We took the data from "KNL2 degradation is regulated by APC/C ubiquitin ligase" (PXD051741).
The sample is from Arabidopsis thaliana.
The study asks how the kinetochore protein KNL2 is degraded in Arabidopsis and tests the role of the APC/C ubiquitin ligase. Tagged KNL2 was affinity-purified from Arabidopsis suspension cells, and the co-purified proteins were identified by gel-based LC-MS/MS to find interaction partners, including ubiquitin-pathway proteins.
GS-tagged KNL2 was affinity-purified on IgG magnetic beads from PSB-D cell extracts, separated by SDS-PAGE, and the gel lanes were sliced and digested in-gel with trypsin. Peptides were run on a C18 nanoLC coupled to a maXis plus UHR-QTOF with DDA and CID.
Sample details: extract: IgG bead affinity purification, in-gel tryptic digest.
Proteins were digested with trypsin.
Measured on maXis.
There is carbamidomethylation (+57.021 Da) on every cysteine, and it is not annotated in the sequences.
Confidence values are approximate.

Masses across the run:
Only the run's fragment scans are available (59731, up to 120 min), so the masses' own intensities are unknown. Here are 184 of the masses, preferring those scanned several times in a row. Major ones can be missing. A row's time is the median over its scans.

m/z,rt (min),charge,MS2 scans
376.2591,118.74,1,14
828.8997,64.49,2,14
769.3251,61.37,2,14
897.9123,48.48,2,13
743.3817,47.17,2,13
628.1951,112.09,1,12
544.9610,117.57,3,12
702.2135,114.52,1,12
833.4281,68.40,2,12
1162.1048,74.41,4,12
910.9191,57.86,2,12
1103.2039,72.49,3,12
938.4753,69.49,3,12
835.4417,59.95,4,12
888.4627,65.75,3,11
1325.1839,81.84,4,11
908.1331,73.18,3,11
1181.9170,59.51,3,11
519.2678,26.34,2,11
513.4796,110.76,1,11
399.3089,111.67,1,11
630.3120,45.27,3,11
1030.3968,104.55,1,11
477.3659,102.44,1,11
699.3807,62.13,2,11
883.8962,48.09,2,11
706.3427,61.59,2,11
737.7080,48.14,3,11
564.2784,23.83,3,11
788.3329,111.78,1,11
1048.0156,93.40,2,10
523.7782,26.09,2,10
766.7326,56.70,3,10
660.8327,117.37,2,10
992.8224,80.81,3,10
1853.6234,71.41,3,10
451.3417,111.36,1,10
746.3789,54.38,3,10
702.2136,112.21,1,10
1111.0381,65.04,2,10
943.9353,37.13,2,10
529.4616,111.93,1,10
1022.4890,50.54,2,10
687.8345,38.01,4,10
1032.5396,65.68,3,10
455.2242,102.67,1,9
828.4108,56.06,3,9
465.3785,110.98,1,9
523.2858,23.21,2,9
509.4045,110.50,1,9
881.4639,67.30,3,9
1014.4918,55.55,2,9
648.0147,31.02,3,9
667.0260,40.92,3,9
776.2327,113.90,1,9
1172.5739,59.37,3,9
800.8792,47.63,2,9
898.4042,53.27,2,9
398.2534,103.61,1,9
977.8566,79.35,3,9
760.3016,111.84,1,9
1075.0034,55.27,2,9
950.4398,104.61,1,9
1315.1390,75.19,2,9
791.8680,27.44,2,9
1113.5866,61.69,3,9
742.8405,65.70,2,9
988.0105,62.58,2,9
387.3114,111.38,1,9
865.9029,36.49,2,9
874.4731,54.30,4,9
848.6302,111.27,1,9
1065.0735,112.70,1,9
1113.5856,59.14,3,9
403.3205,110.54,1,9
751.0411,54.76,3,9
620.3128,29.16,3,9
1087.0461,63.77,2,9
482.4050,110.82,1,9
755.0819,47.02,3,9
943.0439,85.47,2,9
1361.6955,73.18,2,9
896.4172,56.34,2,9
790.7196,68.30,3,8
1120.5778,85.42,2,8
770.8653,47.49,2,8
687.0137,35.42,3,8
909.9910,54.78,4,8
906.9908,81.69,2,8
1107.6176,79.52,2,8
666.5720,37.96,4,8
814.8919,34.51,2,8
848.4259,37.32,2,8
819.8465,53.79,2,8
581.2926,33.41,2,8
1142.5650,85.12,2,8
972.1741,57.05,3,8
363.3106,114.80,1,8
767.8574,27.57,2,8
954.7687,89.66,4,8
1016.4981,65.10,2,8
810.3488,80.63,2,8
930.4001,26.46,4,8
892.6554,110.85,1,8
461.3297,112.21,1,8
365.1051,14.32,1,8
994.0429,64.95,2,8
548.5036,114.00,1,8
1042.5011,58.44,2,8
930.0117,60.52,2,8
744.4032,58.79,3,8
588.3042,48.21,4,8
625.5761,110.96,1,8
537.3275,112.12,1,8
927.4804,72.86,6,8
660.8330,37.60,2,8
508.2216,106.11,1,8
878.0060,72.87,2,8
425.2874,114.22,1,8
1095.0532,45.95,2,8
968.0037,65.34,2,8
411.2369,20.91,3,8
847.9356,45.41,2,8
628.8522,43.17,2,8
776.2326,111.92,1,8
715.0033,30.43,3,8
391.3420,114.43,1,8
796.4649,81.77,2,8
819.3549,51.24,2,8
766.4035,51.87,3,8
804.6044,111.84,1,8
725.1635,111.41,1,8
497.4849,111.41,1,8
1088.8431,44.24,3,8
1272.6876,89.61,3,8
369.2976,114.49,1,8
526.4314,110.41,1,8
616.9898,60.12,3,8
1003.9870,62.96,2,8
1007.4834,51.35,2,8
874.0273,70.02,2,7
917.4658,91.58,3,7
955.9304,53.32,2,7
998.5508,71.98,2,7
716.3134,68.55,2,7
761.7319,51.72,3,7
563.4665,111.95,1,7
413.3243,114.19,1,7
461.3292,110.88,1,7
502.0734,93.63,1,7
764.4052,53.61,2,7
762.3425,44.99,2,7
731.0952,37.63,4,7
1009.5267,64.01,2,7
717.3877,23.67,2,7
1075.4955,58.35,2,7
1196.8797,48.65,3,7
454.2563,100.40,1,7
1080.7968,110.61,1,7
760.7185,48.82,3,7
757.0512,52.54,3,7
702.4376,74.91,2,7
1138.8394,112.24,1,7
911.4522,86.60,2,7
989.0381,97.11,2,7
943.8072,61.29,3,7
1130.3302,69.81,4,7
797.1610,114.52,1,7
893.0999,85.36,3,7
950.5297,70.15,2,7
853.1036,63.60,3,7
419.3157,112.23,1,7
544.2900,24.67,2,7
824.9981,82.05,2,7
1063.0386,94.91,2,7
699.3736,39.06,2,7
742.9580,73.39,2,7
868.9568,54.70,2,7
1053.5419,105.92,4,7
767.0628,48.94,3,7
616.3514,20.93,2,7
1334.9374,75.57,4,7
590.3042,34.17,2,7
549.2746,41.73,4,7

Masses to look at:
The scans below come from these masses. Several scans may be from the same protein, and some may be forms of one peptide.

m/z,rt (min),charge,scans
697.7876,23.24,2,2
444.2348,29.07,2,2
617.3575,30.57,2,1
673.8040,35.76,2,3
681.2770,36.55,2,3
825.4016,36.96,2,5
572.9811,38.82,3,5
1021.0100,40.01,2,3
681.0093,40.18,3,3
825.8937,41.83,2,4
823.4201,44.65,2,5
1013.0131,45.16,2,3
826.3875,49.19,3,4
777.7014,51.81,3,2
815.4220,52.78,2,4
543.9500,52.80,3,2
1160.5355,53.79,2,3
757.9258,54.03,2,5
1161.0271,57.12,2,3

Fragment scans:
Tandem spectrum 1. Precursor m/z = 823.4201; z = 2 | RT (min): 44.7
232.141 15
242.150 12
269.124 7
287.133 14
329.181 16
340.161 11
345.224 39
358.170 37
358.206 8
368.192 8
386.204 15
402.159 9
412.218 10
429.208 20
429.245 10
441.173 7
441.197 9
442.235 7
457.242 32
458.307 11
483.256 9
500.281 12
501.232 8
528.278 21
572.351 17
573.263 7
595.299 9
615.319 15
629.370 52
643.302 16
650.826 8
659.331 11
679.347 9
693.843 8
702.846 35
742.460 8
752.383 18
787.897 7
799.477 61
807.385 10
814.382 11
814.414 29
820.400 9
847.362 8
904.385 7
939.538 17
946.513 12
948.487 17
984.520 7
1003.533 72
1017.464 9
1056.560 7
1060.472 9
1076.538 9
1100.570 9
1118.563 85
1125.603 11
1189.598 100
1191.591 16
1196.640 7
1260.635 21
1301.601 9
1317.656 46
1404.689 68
Fragment ions: 232.141: y2; 345.224: y3; 458.307: y4; 572.351: y5; 629.370: y6; 742.460: y7; 799.477: y8; 946.513: y9; 1003.533: y10; 1118.563: y11; 1189.598: y12; 595.299: y12(2+); 1260.635: y13; 1317.656: y14; 659.331: y14(2+); 1404.689: y15; 702.846: y15(2+); 752.383: y16(2+); 787.897: y17(2+); 242.150: b3; 329.181: b4; 386.204: b5; 457.242: b6; 528.278: b7; 643.302: b8; 847.362: b10; 904.385: b11; 1017.464: b12; 1301.601: b15; 939.538: y10-64; 1125.603: y12-64; 1196.640: y13-64; 650.826: y14-17(2+); 693.843: y15-18(2+); 368.192: b5-18; 358.206: a5; 429.245: a6; 500.281: a7; 814.414: precursor-18(2+); 287.133: int SGAA
Assignment: AAVSGAADGM[Oxidation]GLGNILGR (prob. 0.99)
Source protein: Eukaryotic translation initiation factor isoform 4G-2 (EIF(ISO)4G2, O82233)

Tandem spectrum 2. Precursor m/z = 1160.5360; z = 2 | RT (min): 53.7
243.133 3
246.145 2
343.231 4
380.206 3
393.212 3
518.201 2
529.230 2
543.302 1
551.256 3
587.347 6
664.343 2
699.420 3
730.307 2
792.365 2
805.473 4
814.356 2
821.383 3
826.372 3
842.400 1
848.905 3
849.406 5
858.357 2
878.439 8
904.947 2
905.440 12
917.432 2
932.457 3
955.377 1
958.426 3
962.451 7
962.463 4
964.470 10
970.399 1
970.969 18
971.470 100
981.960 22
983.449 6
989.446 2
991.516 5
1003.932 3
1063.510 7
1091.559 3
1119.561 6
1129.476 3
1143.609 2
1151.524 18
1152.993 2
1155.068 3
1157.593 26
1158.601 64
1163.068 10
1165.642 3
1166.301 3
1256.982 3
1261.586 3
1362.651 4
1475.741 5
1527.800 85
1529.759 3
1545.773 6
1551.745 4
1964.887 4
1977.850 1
Fragment ions: 343.231: y3; 587.347: y5; 1261.586: y12; 1362.651: y13; 1475.741: y14; 730.307: b7; 958.426: b9; 1977.850: b19; 1151.524: precursor-18(2+)
Assignment: FSSSSSFDLTNGGSEETPFPVK (prob. 0.90)
Source protein: Eukaryotic translation initiation factor isoform 4G-2 (EIF(ISO)4G2, O82233)

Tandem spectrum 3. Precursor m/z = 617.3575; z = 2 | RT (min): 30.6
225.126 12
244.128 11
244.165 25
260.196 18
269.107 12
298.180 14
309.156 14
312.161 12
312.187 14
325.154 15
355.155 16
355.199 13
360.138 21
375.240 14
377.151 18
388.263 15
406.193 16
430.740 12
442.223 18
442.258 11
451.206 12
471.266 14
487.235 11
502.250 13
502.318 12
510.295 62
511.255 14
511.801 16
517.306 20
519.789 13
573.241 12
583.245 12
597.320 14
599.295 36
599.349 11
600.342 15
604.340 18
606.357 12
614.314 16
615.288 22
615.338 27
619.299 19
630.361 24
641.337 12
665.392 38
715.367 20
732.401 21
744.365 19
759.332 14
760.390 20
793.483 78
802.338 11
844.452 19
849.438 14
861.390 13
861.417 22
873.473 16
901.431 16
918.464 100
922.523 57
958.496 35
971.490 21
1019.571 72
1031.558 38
Fragment ions: 260.196: y2; 502.318: y4; 665.392: y5; 793.483: y6; 922.523: y7; 1019.571: y8; 510.295: y8(2+); 312.187: b3; 732.401: b6; 715.367: b6-17; 355.199: int PEK; 760.390: int PEKYEL
Assignment: LTPEKYELLK (prob. 0.99)
Source protein: Eukaryotic translation initiation factor isoform 4G-2 (EIF(ISO)4G2, O82233)

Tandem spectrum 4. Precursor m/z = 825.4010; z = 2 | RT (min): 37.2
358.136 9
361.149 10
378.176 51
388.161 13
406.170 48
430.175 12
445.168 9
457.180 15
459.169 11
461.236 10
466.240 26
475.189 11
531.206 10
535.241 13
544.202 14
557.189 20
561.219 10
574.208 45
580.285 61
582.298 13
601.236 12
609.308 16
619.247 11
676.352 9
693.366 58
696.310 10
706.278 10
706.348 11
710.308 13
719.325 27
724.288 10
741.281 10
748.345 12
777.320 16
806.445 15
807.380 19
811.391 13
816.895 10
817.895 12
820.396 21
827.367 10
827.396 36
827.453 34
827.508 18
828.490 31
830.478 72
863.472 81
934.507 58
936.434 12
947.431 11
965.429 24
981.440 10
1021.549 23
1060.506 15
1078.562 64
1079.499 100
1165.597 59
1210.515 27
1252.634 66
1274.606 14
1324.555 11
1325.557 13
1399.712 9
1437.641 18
Fragment ions: 461.236: y5; 936.434: y9; 1210.515: y11; 1324.555: y12; 1437.641: y13; 719.325: y13(2+); 816.895: precursor-17(2+); 1325.557: y12 iso1
Assignment: VLLNNCQEAFEGAGK (prob. 0.90)
Source protein: Eukaryotic translation initiation factor isoform 4G-2 (EIF(ISO)4G2, O82233)

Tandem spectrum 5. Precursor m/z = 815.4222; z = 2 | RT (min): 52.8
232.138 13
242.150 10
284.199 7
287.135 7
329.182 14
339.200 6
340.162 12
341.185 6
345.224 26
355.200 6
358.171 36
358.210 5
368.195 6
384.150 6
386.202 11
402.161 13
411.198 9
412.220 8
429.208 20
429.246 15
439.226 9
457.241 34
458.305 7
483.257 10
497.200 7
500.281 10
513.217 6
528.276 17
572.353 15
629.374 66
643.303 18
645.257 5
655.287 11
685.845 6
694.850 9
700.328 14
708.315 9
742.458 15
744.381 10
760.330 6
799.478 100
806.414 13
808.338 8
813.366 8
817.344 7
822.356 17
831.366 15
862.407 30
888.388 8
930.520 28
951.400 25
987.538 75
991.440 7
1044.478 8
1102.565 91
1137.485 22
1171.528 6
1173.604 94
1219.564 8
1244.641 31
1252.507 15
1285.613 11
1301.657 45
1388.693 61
Compared with scan 1, the neutral mass is about 16.00 Da lighter. Recurring here: that scan's b8, y2, y3, y4, y5, y6, y7 and y8. Moved by the same mass: that scan's b10 to 831.366, b11 to 888.388, b15 to 1285.613, y9 to 930.520, y10 to 987.538.
Fragment ions: 232.138: y2; 345.224: y3; 458.305: y4; 572.353: y5; 629.374: y6; 742.458: y7; 799.478: y8; 930.520: y9; 987.538: y10; 1102.565: y11; 1173.604: y12; 1244.641: y13; 1301.657: y14; 1388.693: y15; 694.850: y15(2+); 744.381: y16(2+); 242.150: b3; 329.182: b4; 386.202: b5; 457.241: b6; 528.276: b7; 643.303: b8; 700.328: b9; 831.366: b10; 888.388: b11; 1285.613: b15; 685.845: y15-18(2+); 368.195: b5-18; 439.226: b6-18; 358.210: a5; 429.246: a6; 500.281: a7; 806.414: precursor-18(2+); 284.199: int ILG; 287.135: int SGAA
Assignment: AAVSGAADGMGLGNILGR (prob. 0.99)
Source protein: Eukaryotic translation initiation factor isoform 4G-2 (EIF(ISO)4G2, O82233)

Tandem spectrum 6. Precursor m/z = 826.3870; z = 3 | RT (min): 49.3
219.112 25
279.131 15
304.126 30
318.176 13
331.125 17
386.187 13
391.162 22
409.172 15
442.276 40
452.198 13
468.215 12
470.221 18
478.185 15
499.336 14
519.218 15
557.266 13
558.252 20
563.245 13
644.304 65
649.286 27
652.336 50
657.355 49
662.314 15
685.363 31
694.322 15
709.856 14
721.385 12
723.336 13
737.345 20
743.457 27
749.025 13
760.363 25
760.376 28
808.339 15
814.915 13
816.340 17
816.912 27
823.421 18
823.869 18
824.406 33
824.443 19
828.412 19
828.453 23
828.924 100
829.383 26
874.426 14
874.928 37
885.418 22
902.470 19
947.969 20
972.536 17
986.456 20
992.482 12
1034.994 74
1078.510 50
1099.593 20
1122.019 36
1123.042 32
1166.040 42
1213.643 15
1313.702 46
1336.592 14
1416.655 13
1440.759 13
Fragment ions: 499.336: y4; 743.457: y6; 652.336: y12(2+); 709.856: y13(2+); 760.376: y14(2+); 816.912: y15(2+); 874.426: y16(2+); 947.969: y17(2+); 1034.994: y19(2+); 1078.510: y20(2+); 1122.019: y21(2+); 409.172: b4; 304.126: b3-18; 391.162: b4-18; 331.125: int TN[Deamidated]GG
Assignment: FSSSSSFDLTN[Deamidated]GGSEETPFPVKR (prob. 0.98)
Source protein: Eukaryotic translation initiation factor isoform 4G-2 (EIF(ISO)4G2, O82233)

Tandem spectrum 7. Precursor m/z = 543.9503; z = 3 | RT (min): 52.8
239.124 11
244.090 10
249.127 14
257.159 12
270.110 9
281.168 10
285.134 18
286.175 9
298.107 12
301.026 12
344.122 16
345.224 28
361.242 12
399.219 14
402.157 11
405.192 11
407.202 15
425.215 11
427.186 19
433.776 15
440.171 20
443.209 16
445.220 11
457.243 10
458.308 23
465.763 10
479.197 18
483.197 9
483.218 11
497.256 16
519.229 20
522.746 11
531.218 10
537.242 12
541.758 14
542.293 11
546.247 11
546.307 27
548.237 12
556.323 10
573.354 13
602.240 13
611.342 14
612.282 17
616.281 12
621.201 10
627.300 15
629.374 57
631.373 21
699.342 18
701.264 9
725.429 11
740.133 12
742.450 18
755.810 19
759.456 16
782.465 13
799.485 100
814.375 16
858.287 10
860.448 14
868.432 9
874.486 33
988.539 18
The same neutral mass as scan 5, in a different charge state and at about the same time. Shared peaks include scan 5's b6, y3, y4, y6, y7 and y8.
Fragment ions: 345.224: y3; 458.308: y4; 629.374: y6; 742.450: y7; 799.485: y8; 465.763: y9(2+); 457.243: b6; 725.429: y7-17
Assignment: AAVSGAADGMGLGNILGR (prob. 0.90)
Source protein: Eukaryotic translation initiation factor isoform 4G-2 (EIF(ISO)4G2, O82233)

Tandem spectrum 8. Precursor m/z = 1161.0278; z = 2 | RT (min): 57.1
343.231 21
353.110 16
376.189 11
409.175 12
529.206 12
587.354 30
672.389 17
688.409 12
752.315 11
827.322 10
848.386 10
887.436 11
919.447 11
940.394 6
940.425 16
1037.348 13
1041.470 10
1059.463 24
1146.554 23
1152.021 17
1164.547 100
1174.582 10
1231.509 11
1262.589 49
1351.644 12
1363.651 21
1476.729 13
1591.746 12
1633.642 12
Against scan 2, the neutral mass is about 0.98 Da heavier. The peaks in common include that scan's y3 and y5. Moved by the same mass: scan 2's y12 to 1262.589, y13 to 1363.651, y14 to 1476.729.
Fragment ions: 343.231: y3; 587.354: y5; 688.409: y6; 1262.589: y12; 1363.651: y13; 1476.729: y14; 1591.746: y15; 409.175: b4; 1059.463: b10; 1231.509: b12; 1633.642: b16; 827.322: b8-18; 940.394: b9-18; 1041.470: b10-18; 1152.021: precursor-18(2+); 376.189: int FDL
Assignment: FSSSSSFDLTN[Deamidated]GGSEETPFPVK (prob. 0.75)
Source protein: Eukaryotic translation initiation factor isoform 4G-2 (EIF(ISO)4G2, O82233), if the peptide is right

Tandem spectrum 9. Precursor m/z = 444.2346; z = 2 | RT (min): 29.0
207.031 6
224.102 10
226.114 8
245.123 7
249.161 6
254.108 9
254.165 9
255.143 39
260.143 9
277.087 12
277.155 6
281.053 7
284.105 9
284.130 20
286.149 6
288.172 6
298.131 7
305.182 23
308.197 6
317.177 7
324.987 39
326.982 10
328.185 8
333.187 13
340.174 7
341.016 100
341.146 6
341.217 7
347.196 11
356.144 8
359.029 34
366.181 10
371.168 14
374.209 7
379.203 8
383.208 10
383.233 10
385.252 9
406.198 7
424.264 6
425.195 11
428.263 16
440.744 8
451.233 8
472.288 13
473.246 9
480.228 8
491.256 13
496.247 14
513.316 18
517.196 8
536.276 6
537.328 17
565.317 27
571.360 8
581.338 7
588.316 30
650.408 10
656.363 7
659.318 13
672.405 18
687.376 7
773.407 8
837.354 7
Fragment ions: 305.182: y3; 491.256: y4; 588.316: y5; 687.376: y6; 473.246: y4-18; 286.149: y5-17(2+); 379.203: b4-18
Assignment: AEVPWSAK (prob. 0.80)
Source protein: Eukaryotic translation initiation factor isoform 4G-2 (EIF(ISO)4G2, O82233), if the peptide is right

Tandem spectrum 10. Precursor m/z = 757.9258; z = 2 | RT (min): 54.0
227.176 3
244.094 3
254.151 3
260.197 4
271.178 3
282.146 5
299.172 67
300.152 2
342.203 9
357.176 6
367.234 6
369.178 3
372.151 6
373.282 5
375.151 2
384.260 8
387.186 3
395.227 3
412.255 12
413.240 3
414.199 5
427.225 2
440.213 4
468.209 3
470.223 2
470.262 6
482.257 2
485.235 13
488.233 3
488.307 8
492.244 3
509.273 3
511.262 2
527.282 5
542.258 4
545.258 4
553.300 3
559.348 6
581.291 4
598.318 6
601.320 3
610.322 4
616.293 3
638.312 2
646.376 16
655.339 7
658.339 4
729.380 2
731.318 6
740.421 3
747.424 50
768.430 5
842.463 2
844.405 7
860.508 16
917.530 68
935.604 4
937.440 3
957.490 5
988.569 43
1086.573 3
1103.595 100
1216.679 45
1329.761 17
Fragment ions: 260.197: y2; 373.282: y3; 488.307: y4; 559.348: y5; 646.376: y6; 747.424: y7; 860.508: y8; 917.530: y9; 988.569: y10; 1103.595: y11; 1216.679: y12; 1329.761: y13; 299.172: b3; 412.255: b4; 527.282: b5; 598.318: b6; 655.339: b7; 768.430: b8; 1086.573: y11-17; 282.146: b3-17; 395.227: b4-17; 509.273: b5-18; 581.291: b6-17; 638.312: b7-17; 271.178: a3; 384.260: a4; 227.176: int LI; 244.094: int DAG; 342.203: int LID; 357.176: int IDAG; 375.151: int TSAD; 387.186: int SADI; 413.240: int LIDA; 470.262: int QLID
Assignment: GQLIDAGITSADILK (prob. 0.99)
Source protein: Eukaryotic translation initiation factor isoform 4G-2 (EIF(ISO)4G2, O82233)

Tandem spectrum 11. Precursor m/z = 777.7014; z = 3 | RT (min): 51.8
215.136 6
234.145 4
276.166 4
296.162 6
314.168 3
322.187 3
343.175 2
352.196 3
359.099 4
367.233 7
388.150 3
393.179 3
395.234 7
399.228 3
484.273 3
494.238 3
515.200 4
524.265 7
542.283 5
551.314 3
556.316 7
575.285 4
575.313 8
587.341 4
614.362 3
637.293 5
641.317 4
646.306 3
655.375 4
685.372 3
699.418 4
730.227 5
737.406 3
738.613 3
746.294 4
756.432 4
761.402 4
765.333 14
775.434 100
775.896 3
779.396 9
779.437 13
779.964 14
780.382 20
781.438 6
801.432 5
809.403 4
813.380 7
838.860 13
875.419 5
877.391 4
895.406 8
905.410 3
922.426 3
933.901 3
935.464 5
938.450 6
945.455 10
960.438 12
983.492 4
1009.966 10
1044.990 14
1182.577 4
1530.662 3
Fragment ions: 234.145: y2; 813.380: y8; 765.333: y14(2+); 838.860: y15(2+); 895.406: y16(2+); 1044.990: y19(2+); 314.168: b3; 542.283: b5; 655.375: b6; 296.162: b3-18; 395.234: b4-18; 524.265: b5-18; 905.410: b16-17(2+); 215.136: a2
Assignment: EIAVELFGEEQSWGNHAAESK (prob. 0.90)
Source protein: Eukaryotic translation initiation factor isoform 4G-2 (EIF(ISO)4G2, O82233)

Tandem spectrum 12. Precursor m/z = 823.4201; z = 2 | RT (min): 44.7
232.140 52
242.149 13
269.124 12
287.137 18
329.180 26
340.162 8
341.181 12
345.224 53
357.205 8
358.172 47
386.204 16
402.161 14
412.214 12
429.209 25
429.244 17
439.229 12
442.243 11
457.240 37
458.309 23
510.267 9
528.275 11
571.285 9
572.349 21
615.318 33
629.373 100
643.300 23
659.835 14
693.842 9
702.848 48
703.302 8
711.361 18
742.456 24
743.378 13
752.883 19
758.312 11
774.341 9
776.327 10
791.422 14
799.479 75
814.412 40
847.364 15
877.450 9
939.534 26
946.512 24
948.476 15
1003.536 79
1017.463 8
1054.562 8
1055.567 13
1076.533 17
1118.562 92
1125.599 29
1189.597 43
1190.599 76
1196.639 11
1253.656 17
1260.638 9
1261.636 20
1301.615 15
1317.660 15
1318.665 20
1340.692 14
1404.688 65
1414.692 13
The same precursor as scan 1 and at about the same time. Recurring here: scan 1's y9, y10, y11, y12, y13, y14, y15 and y15(2+).
Fragment ions: 232.140: y2; 345.224: y3; 458.309: y4; 572.349: y5; 629.373: y6; 742.456: y7; 799.479: y8; 946.512: y9; 1003.536: y10; 1118.562: y11; 1189.597: y12; 1260.638: y13; 1317.660: y14; 1404.688: y15; 702.848: y15(2+); 242.149: b3; 329.180: b4; 386.204: b5; 457.240: b6; 528.275: b7; 643.300: b8; 847.364: b10; 1017.463: b12; 1301.615: b15; 1414.692: b16; 939.534: y10-64; 1054.562: y11-64; 1125.599: y12-64; 1196.639: y13-64; 1253.656: y14-64; 1340.692: y15-64; 693.842: y15-18(2+); 743.378: y16-18(2+); 439.229: b6-18; 510.267: b7-18; 429.244: a6; 791.422: precursor-64(2+); 814.412: precursor-18(2+); 287.137: int SGAA; 1318.665: y14 iso1
Assignment: AAVSGAADGM[Oxidation]GLGNILGR (prob. 0.99)
Source protein: Eukaryotic translation initiation factor isoform 4G-2 (EIF(ISO)4G2, O82233)

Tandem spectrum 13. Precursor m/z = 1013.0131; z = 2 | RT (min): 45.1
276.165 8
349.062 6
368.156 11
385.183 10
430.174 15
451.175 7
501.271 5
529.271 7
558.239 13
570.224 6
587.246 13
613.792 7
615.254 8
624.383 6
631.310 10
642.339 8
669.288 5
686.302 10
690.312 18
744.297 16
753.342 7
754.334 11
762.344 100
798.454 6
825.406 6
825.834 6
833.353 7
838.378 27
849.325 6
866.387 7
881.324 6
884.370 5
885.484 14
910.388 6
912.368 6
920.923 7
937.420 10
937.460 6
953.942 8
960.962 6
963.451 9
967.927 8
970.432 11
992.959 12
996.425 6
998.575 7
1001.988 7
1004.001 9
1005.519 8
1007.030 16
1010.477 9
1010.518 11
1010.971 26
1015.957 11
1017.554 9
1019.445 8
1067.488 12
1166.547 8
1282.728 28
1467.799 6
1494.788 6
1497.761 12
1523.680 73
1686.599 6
Fragment ions: 529.271: y7; 798.454: y9; 885.484: y10; 998.575: y11; 1467.799: y16; 430.174: b3; 558.239: b4; 615.254: b5; 744.297: b6; 1004.001: precursor-18(2+)
Assignment: [Acetyl]-MQQQGEPSVLSLRPGGGGGK (prob. 0.90)
Source protein: Eukaryotic translation initiation factor isoform 4G-2 (EIF(ISO)4G2, O82233)

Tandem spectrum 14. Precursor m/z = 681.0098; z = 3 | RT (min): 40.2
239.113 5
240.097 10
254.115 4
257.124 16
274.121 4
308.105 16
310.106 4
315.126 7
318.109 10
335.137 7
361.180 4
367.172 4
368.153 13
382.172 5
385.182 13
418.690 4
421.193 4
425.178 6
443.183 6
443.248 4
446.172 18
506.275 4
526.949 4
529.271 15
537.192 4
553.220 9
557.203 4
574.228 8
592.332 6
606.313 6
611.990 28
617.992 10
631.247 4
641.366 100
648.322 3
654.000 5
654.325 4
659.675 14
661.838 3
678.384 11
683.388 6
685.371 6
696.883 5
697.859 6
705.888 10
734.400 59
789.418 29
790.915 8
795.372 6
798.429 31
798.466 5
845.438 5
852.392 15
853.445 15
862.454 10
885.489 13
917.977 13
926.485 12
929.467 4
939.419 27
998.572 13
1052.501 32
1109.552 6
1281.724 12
Relative to scan 13, this peptide measures about 16.00 Da heavier. Recurring here: scan 13's y7, y10 and y11. Shifted by that mass: scan 13's b3 to 446.172, b4 to 574.228, b5 to 631.247.
Fragment ions: 529.271: y7; 685.371: y8; 885.489: y10; 443.248: y10(2+); 998.572: y11; 1281.724: y14; 641.366: y14(2+); 705.888: y15(2+); 734.400: y16(2+); 798.429: y17(2+); 862.454: y18(2+); 926.485: y19(2+); 617.992: y19(3+); 318.109: b2; 446.172: b3; 574.228: b4; 631.247: b5; 696.883: y15-18(2+); 789.418: y17-18(2+); 853.445: y18-18(2+); 917.977: y19-17(2+); 254.115: b2-64; 382.172: b3-64; 557.203: b4-17; 659.675: precursor-64(3+); 257.124: int QQ; 385.182: int QQQ
Assignment: [Acetyl]-M[Oxidation]QQQGEPSVLSLRPGGGGGK (prob. 0.99)
Source protein: Eukaryotic translation initiation factor isoform 4G-2 (EIF(ISO)4G2, O82233)

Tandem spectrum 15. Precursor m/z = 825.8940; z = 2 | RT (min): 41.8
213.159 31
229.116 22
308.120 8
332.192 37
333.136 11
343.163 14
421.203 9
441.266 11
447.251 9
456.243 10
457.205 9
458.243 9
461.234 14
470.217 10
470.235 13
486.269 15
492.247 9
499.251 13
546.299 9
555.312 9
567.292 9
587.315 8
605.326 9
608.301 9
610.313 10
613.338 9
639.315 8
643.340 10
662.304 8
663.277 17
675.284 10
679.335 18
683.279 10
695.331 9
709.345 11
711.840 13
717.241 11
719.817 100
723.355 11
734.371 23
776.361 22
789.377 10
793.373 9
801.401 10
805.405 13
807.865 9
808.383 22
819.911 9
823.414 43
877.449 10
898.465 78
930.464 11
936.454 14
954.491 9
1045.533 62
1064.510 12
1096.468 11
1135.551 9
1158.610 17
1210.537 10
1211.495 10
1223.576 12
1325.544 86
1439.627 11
Relative to scan 4, this peptide measures about 0.99 Da heavier. The peaks in common include scan 4's y5. Moved by the same mass, divided by the ion's charge: that scan's y11 to 1211.495, y12 to 1325.544, y13(2+) to 719.817.
Fragment ions: 332.192: y4; 461.234: y5; 608.301: y6; 679.335: y7; 808.383: y8; 1096.468: y10; 1211.495: y11; 1325.544: y12; 663.277: y12(2+); 719.817: y13(2+); 776.361: y14(2+); 213.159: b2; 555.312: b5; 662.304: y7-17; 343.163: int LNN[Deamidated]; 456.243: int LLNN[Deamidated]
Assignment: VLLNN[Deamidated]CQEAFEGAGK (prob. 0.80); or VLLN[Deamidated]NCQEAFEGAGK (prob. 0.20)
Positional isomers that this scan does not fully resolve.
Source protein: Eukaryotic translation initiation factor isoform 4G-2 (EIF(ISO)4G2, O82233)

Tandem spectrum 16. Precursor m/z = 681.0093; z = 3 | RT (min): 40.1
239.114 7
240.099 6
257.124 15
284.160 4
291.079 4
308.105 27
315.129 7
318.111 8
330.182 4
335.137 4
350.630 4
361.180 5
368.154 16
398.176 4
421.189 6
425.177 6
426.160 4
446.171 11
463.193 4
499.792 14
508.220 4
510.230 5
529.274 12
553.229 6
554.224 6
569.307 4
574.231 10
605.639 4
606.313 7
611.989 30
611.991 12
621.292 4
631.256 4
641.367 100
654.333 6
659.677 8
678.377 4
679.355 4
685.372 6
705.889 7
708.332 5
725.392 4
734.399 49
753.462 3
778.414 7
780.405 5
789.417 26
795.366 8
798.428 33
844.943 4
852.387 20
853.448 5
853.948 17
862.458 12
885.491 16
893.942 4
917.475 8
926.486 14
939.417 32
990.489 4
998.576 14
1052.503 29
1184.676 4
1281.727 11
The same precursor as scan 14 and at about the same time. Shared peaks include that scan's y11, y14, y14(2+), y15(2+), y16(2+), y17(2+), y18(2+) and y19(2+).
Fragment ions: 529.274: y7; 685.372: y8; 885.491: y10; 998.576: y11; 499.792: y11(2+); 1184.676: y13; 1281.727: y14; 641.367: y14(2+); 705.889: y15(2+); 734.399: y16(2+); 798.428: y17(2+); 862.458: y18(2+); 926.486: y19(2+); 318.111: b2; 446.171: b3; 574.231: b4; 631.256: b5; 725.392: y16-18(2+); 789.417: y17-18(2+); 853.448: y18-18(2+); 853.948: y18-17(2+); 917.475: y19-18(2+); 510.230: b4-64; 659.677: precursor-64(3+); 257.124: int QQ; 284.160: int PSV; 315.129: int QGE
Assignment: [Acetyl]-M[Oxidation]QQQGEPSVLSLRPGGGGGK (prob. 0.99)
Source protein: Eukaryotic translation initiation factor isoform 4G-2 (EIF(ISO)4G2, O82233)

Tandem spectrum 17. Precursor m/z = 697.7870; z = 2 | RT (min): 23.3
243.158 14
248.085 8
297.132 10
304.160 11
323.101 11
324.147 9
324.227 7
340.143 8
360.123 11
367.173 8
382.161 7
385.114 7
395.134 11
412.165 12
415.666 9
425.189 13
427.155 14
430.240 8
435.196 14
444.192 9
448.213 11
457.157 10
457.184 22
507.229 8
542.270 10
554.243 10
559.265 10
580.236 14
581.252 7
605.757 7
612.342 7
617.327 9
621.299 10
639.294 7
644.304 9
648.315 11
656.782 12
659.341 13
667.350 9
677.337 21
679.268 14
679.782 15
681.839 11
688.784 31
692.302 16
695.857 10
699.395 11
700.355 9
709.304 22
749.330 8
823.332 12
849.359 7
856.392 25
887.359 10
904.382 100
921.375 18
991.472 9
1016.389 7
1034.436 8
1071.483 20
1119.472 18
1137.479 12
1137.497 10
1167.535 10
Fragment ions: 304.160: y2; 692.302: y5; 904.382: y7; 1119.472: y9; 887.359: y7-17; 360.123: b3-17; 688.784: precursor-18(2+)
Assignment: QM[Oxidation]TNPDQEMER (prob. 0.99)
Source protein: Eukaryotic translation initiation factor isoform 4G-2 (EIF(ISO)4G2, O82233)

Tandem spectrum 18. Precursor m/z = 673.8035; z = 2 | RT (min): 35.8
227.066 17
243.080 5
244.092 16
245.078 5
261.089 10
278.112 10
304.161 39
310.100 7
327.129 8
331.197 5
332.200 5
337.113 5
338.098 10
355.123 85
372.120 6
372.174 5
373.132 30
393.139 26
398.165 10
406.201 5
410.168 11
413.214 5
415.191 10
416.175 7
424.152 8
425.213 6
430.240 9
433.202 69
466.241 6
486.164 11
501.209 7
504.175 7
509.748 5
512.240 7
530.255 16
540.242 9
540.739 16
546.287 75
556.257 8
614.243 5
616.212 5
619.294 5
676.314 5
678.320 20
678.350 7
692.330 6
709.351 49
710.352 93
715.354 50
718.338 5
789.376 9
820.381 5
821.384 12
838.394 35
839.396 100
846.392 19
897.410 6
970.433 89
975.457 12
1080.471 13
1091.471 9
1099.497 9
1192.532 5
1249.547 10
Fragment ions: 430.240: y4; 715.354: y7; 846.392: y8; 1091.471: y11; 1192.532: y12; 1249.547: y13; 501.209: b6; 413.214: y4-17; 415.191: y8-17(2+); 614.243: b7-18
Assignment: PGTGGMMPGMPGTR (prob. 0.90)
Source protein: Eukaryotic translation initiation factor isoform 4G-2 (EIF(ISO)4G2, O82233)

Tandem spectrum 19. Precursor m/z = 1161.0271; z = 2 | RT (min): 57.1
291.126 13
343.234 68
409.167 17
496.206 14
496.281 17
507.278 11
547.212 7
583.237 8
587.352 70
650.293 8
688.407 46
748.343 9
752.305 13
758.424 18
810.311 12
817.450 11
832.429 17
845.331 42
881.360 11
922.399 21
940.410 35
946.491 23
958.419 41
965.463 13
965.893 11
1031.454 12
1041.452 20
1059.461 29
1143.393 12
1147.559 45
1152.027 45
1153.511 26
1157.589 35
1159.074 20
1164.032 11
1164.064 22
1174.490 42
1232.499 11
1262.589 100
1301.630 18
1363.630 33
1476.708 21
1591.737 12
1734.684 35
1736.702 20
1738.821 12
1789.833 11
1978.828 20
Compared with scan 2, the neutral mass is about 0.98 Da heavier. Shared peaks include that scan's b9, y3 and y5. Moved by the same mass: scan 2's b19 to 1978.828, y12 to 1262.589, y13 to 1363.630, y14 to 1476.708.
Fragment ions: 343.234: y3; 587.352: y5; 688.407: y6; 817.450: y7; 946.491: y8; 1147.559: y11; 1262.589: y12; 1363.630: y13; 1476.708: y14; 1591.737: y15; 1738.821: y16; 409.167: b4; 496.206: b5; 583.237: b6; 845.331: b8; 958.419: b9; 1059.461: b10; 1174.490: b11; 1734.684: b17; 1978.828: b19; 940.410: b9-18; 1041.452: b10-18; 1152.027: precursor-18(2+)
Assignment: FSSSSSFDLTN[Deamidated]GGSEETPFPVK (prob. 0.99)
Source protein: Eukaryotic translation initiation factor isoform 4G-2 (EIF(ISO)4G2, O82233)

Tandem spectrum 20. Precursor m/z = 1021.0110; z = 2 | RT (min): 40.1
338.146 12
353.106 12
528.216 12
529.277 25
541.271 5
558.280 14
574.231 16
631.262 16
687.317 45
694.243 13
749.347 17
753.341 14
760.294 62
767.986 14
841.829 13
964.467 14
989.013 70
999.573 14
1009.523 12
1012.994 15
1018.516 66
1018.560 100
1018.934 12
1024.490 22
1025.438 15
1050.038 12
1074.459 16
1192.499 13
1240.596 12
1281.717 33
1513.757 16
Same neutral mass as scan 14, in a different charge state and at about the same time. Shared peaks include scan 14's b4, b5, y7 and y14.
Fragment ions: 529.277: y7; 1281.717: y14; 574.231: b4; 631.262: b5; 760.294: b6; 1025.438: b9-18; 989.013: precursor-64(2+)
Assignment: [Acetyl]-M[Oxidation]QQQGEPSVLSLRPGGGGGK (prob. 0.60)
Source protein: Eukaryotic translation initiation factor isoform 4G-2 (EIF(ISO)4G2, O82233), if the peptide is right

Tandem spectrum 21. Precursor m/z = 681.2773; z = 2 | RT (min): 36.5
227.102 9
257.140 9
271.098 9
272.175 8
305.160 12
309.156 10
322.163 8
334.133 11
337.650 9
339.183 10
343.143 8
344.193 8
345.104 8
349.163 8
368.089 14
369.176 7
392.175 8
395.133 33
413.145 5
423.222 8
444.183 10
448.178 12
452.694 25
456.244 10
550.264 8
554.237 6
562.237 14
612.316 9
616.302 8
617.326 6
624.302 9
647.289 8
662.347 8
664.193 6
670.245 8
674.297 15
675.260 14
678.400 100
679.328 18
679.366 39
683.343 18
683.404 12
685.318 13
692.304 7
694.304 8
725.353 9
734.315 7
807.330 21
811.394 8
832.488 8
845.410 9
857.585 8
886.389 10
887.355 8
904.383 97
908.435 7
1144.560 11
Fragment ions: 692.304: y5; 807.330: y6; 904.383: y7; 452.694: y7(2+); 670.245: b6; 674.297: y5-18; 337.650: y5-18(2+); 887.355: y7-17; 444.183: y7-17(2+)
Assignment: [Gln->pyro-Glu]-QMTNPDQEMER (prob. 0.90)
Source protein: Eukaryotic translation initiation factor isoform 4G-2 (EIF(ISO)4G2, O82233)

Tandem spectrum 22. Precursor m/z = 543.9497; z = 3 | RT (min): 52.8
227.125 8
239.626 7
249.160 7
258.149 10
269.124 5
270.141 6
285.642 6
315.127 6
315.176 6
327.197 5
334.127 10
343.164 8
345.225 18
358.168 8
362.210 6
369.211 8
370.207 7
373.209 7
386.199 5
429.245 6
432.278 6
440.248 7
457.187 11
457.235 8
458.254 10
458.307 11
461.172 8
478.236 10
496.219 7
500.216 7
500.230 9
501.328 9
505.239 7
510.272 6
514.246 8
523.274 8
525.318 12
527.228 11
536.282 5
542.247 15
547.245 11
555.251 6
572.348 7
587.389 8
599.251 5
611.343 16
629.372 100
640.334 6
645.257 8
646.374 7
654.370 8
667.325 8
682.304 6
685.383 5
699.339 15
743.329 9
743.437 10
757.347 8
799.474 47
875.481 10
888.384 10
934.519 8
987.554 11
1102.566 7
The same precursor as scan 7 and at about the same time. The peaks in common include scan 7's b6, y3, y4, y6 and y8.
Fragment ions: 345.225: y3; 458.307: y4; 572.348: y5; 629.372: y6; 799.474: y8; 987.554: y10; 1102.566: y11; 386.199: b5; 457.235: b6; 888.384: b11; 510.272: b7-18; 682.304: b9-18; 429.245: a6; 315.127: int GAAD
Assignment: AAVSGAADGMGLGNILGR (prob. 0.99)
Source protein: Eukaryotic translation initiation factor isoform 4G-2 (EIF(ISO)4G2, O82233)

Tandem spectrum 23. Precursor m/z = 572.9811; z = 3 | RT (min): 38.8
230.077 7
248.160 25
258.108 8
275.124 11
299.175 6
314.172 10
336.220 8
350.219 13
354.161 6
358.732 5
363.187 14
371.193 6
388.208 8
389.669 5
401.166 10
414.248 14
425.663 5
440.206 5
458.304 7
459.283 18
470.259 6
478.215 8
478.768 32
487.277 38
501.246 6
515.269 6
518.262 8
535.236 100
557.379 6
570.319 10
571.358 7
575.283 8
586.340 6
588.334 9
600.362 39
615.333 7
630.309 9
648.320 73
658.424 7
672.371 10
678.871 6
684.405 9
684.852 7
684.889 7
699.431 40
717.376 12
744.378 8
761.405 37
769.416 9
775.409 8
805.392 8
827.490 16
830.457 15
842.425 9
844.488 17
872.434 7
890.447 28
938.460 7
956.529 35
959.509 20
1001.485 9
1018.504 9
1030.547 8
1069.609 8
Fragment ions: 248.160: y2; 363.187: y3; 478.215: y4; 535.236: y5; 648.320: y6; 761.405: y7; 890.447: y8; 1018.504: y9; 350.219: b3; 487.277: b4; 600.362: b5; 699.431: b6; 827.490: b7; 414.248: b7(2+); 956.529: b8; 478.768: b8(2+); 1069.609: b9; 630.309: y6-18; 744.378: y7-17; 872.434: y8-18; 1001.485: y9-17; 501.246: y9-17(2+); 470.259: b8-17(2+); 459.283: a4; 258.108: int QE; 275.124: int HH; 371.193: int QEL; 388.208: int HHI; 401.166: int LGDD
Assignment: IVHHIVQELLGDDTK (prob. 0.99)
Source protein: Eukaryotic translation initiation factor isoform 4G-2 (EIF(ISO)4G2, O82233)

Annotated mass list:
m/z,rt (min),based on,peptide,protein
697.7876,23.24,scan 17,QM[Oxidation]TNPDQEMER,EIF(ISO)4G2
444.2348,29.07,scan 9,AEVPWSAK (uncertain),"EIF(ISO)4G2, if the peptide is right"
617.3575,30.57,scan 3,LTPEKYELLK,EIF(ISO)4G2
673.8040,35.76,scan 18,PGTGGMMPGMPGTR,EIF(ISO)4G2
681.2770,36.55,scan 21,[Gln->pyro-Glu]-QMTNPDQEMER,EIF(ISO)4G2
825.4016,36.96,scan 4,VLLNNCQEAFEGAGK,EIF(ISO)4G2
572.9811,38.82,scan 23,IVHHIVQELLGDDTK,EIF(ISO)4G2
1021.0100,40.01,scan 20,[Acetyl]-M[Oxidation]QQQGEPSVLSLRPGGGGGK (uncertain),"EIF(ISO)4G2, if the peptide is right"
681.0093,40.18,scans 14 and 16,[Acetyl]-M[Oxidation]QQQGEPSVLSLRPGGGGGK,EIF(ISO)4G2
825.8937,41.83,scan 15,VLLNN[Deamidated]CQEAFEGAGK (site uncertain),EIF(ISO)4G2
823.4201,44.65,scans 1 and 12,AAVSGAADGM[Oxidation]GLGNILGR,EIF(ISO)4G2
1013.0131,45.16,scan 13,[Acetyl]-MQQQGEPSVLSLRPGGGGGK,EIF(ISO)4G2
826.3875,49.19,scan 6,FSSSSSFDLTN[Deamidated]GGSEETPFPVKR,EIF(ISO)4G2
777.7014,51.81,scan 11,EIAVELFGEEQSWGNHAAESK,EIF(ISO)4G2
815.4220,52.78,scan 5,AAVSGAADGMGLGNILGR,EIF(ISO)4G2
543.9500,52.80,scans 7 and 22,AAVSGAADGMGLGNILGR,EIF(ISO)4G2
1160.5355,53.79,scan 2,FSSSSSFDLTNGGSEETPFPVK,EIF(ISO)4G2
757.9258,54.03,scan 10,GQLIDAGITSADILK,EIF(ISO)4G2
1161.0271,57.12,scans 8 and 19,FSSSSSFDLTN[Deamidated]GGSEETPFPVK,EIF(ISO)4G2

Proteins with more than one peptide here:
- Scans 1, 2, 3, 4, 5, 6, 7, 10, 11, 12, 13, 14, 15, 16, 17, 18, 19, 21, 22 and 23: 11 peptides of Eukaryotic translation initiation factor isoform 4G-2 (EIF(ISO)4G2, O82233). These scans cover residues 1-20, 28-50, 83-103, 185-209, 258-272, 279-289, 320-334 and 442-473 of its 747 residues. Scans 8, 9 and 20 may belong here too.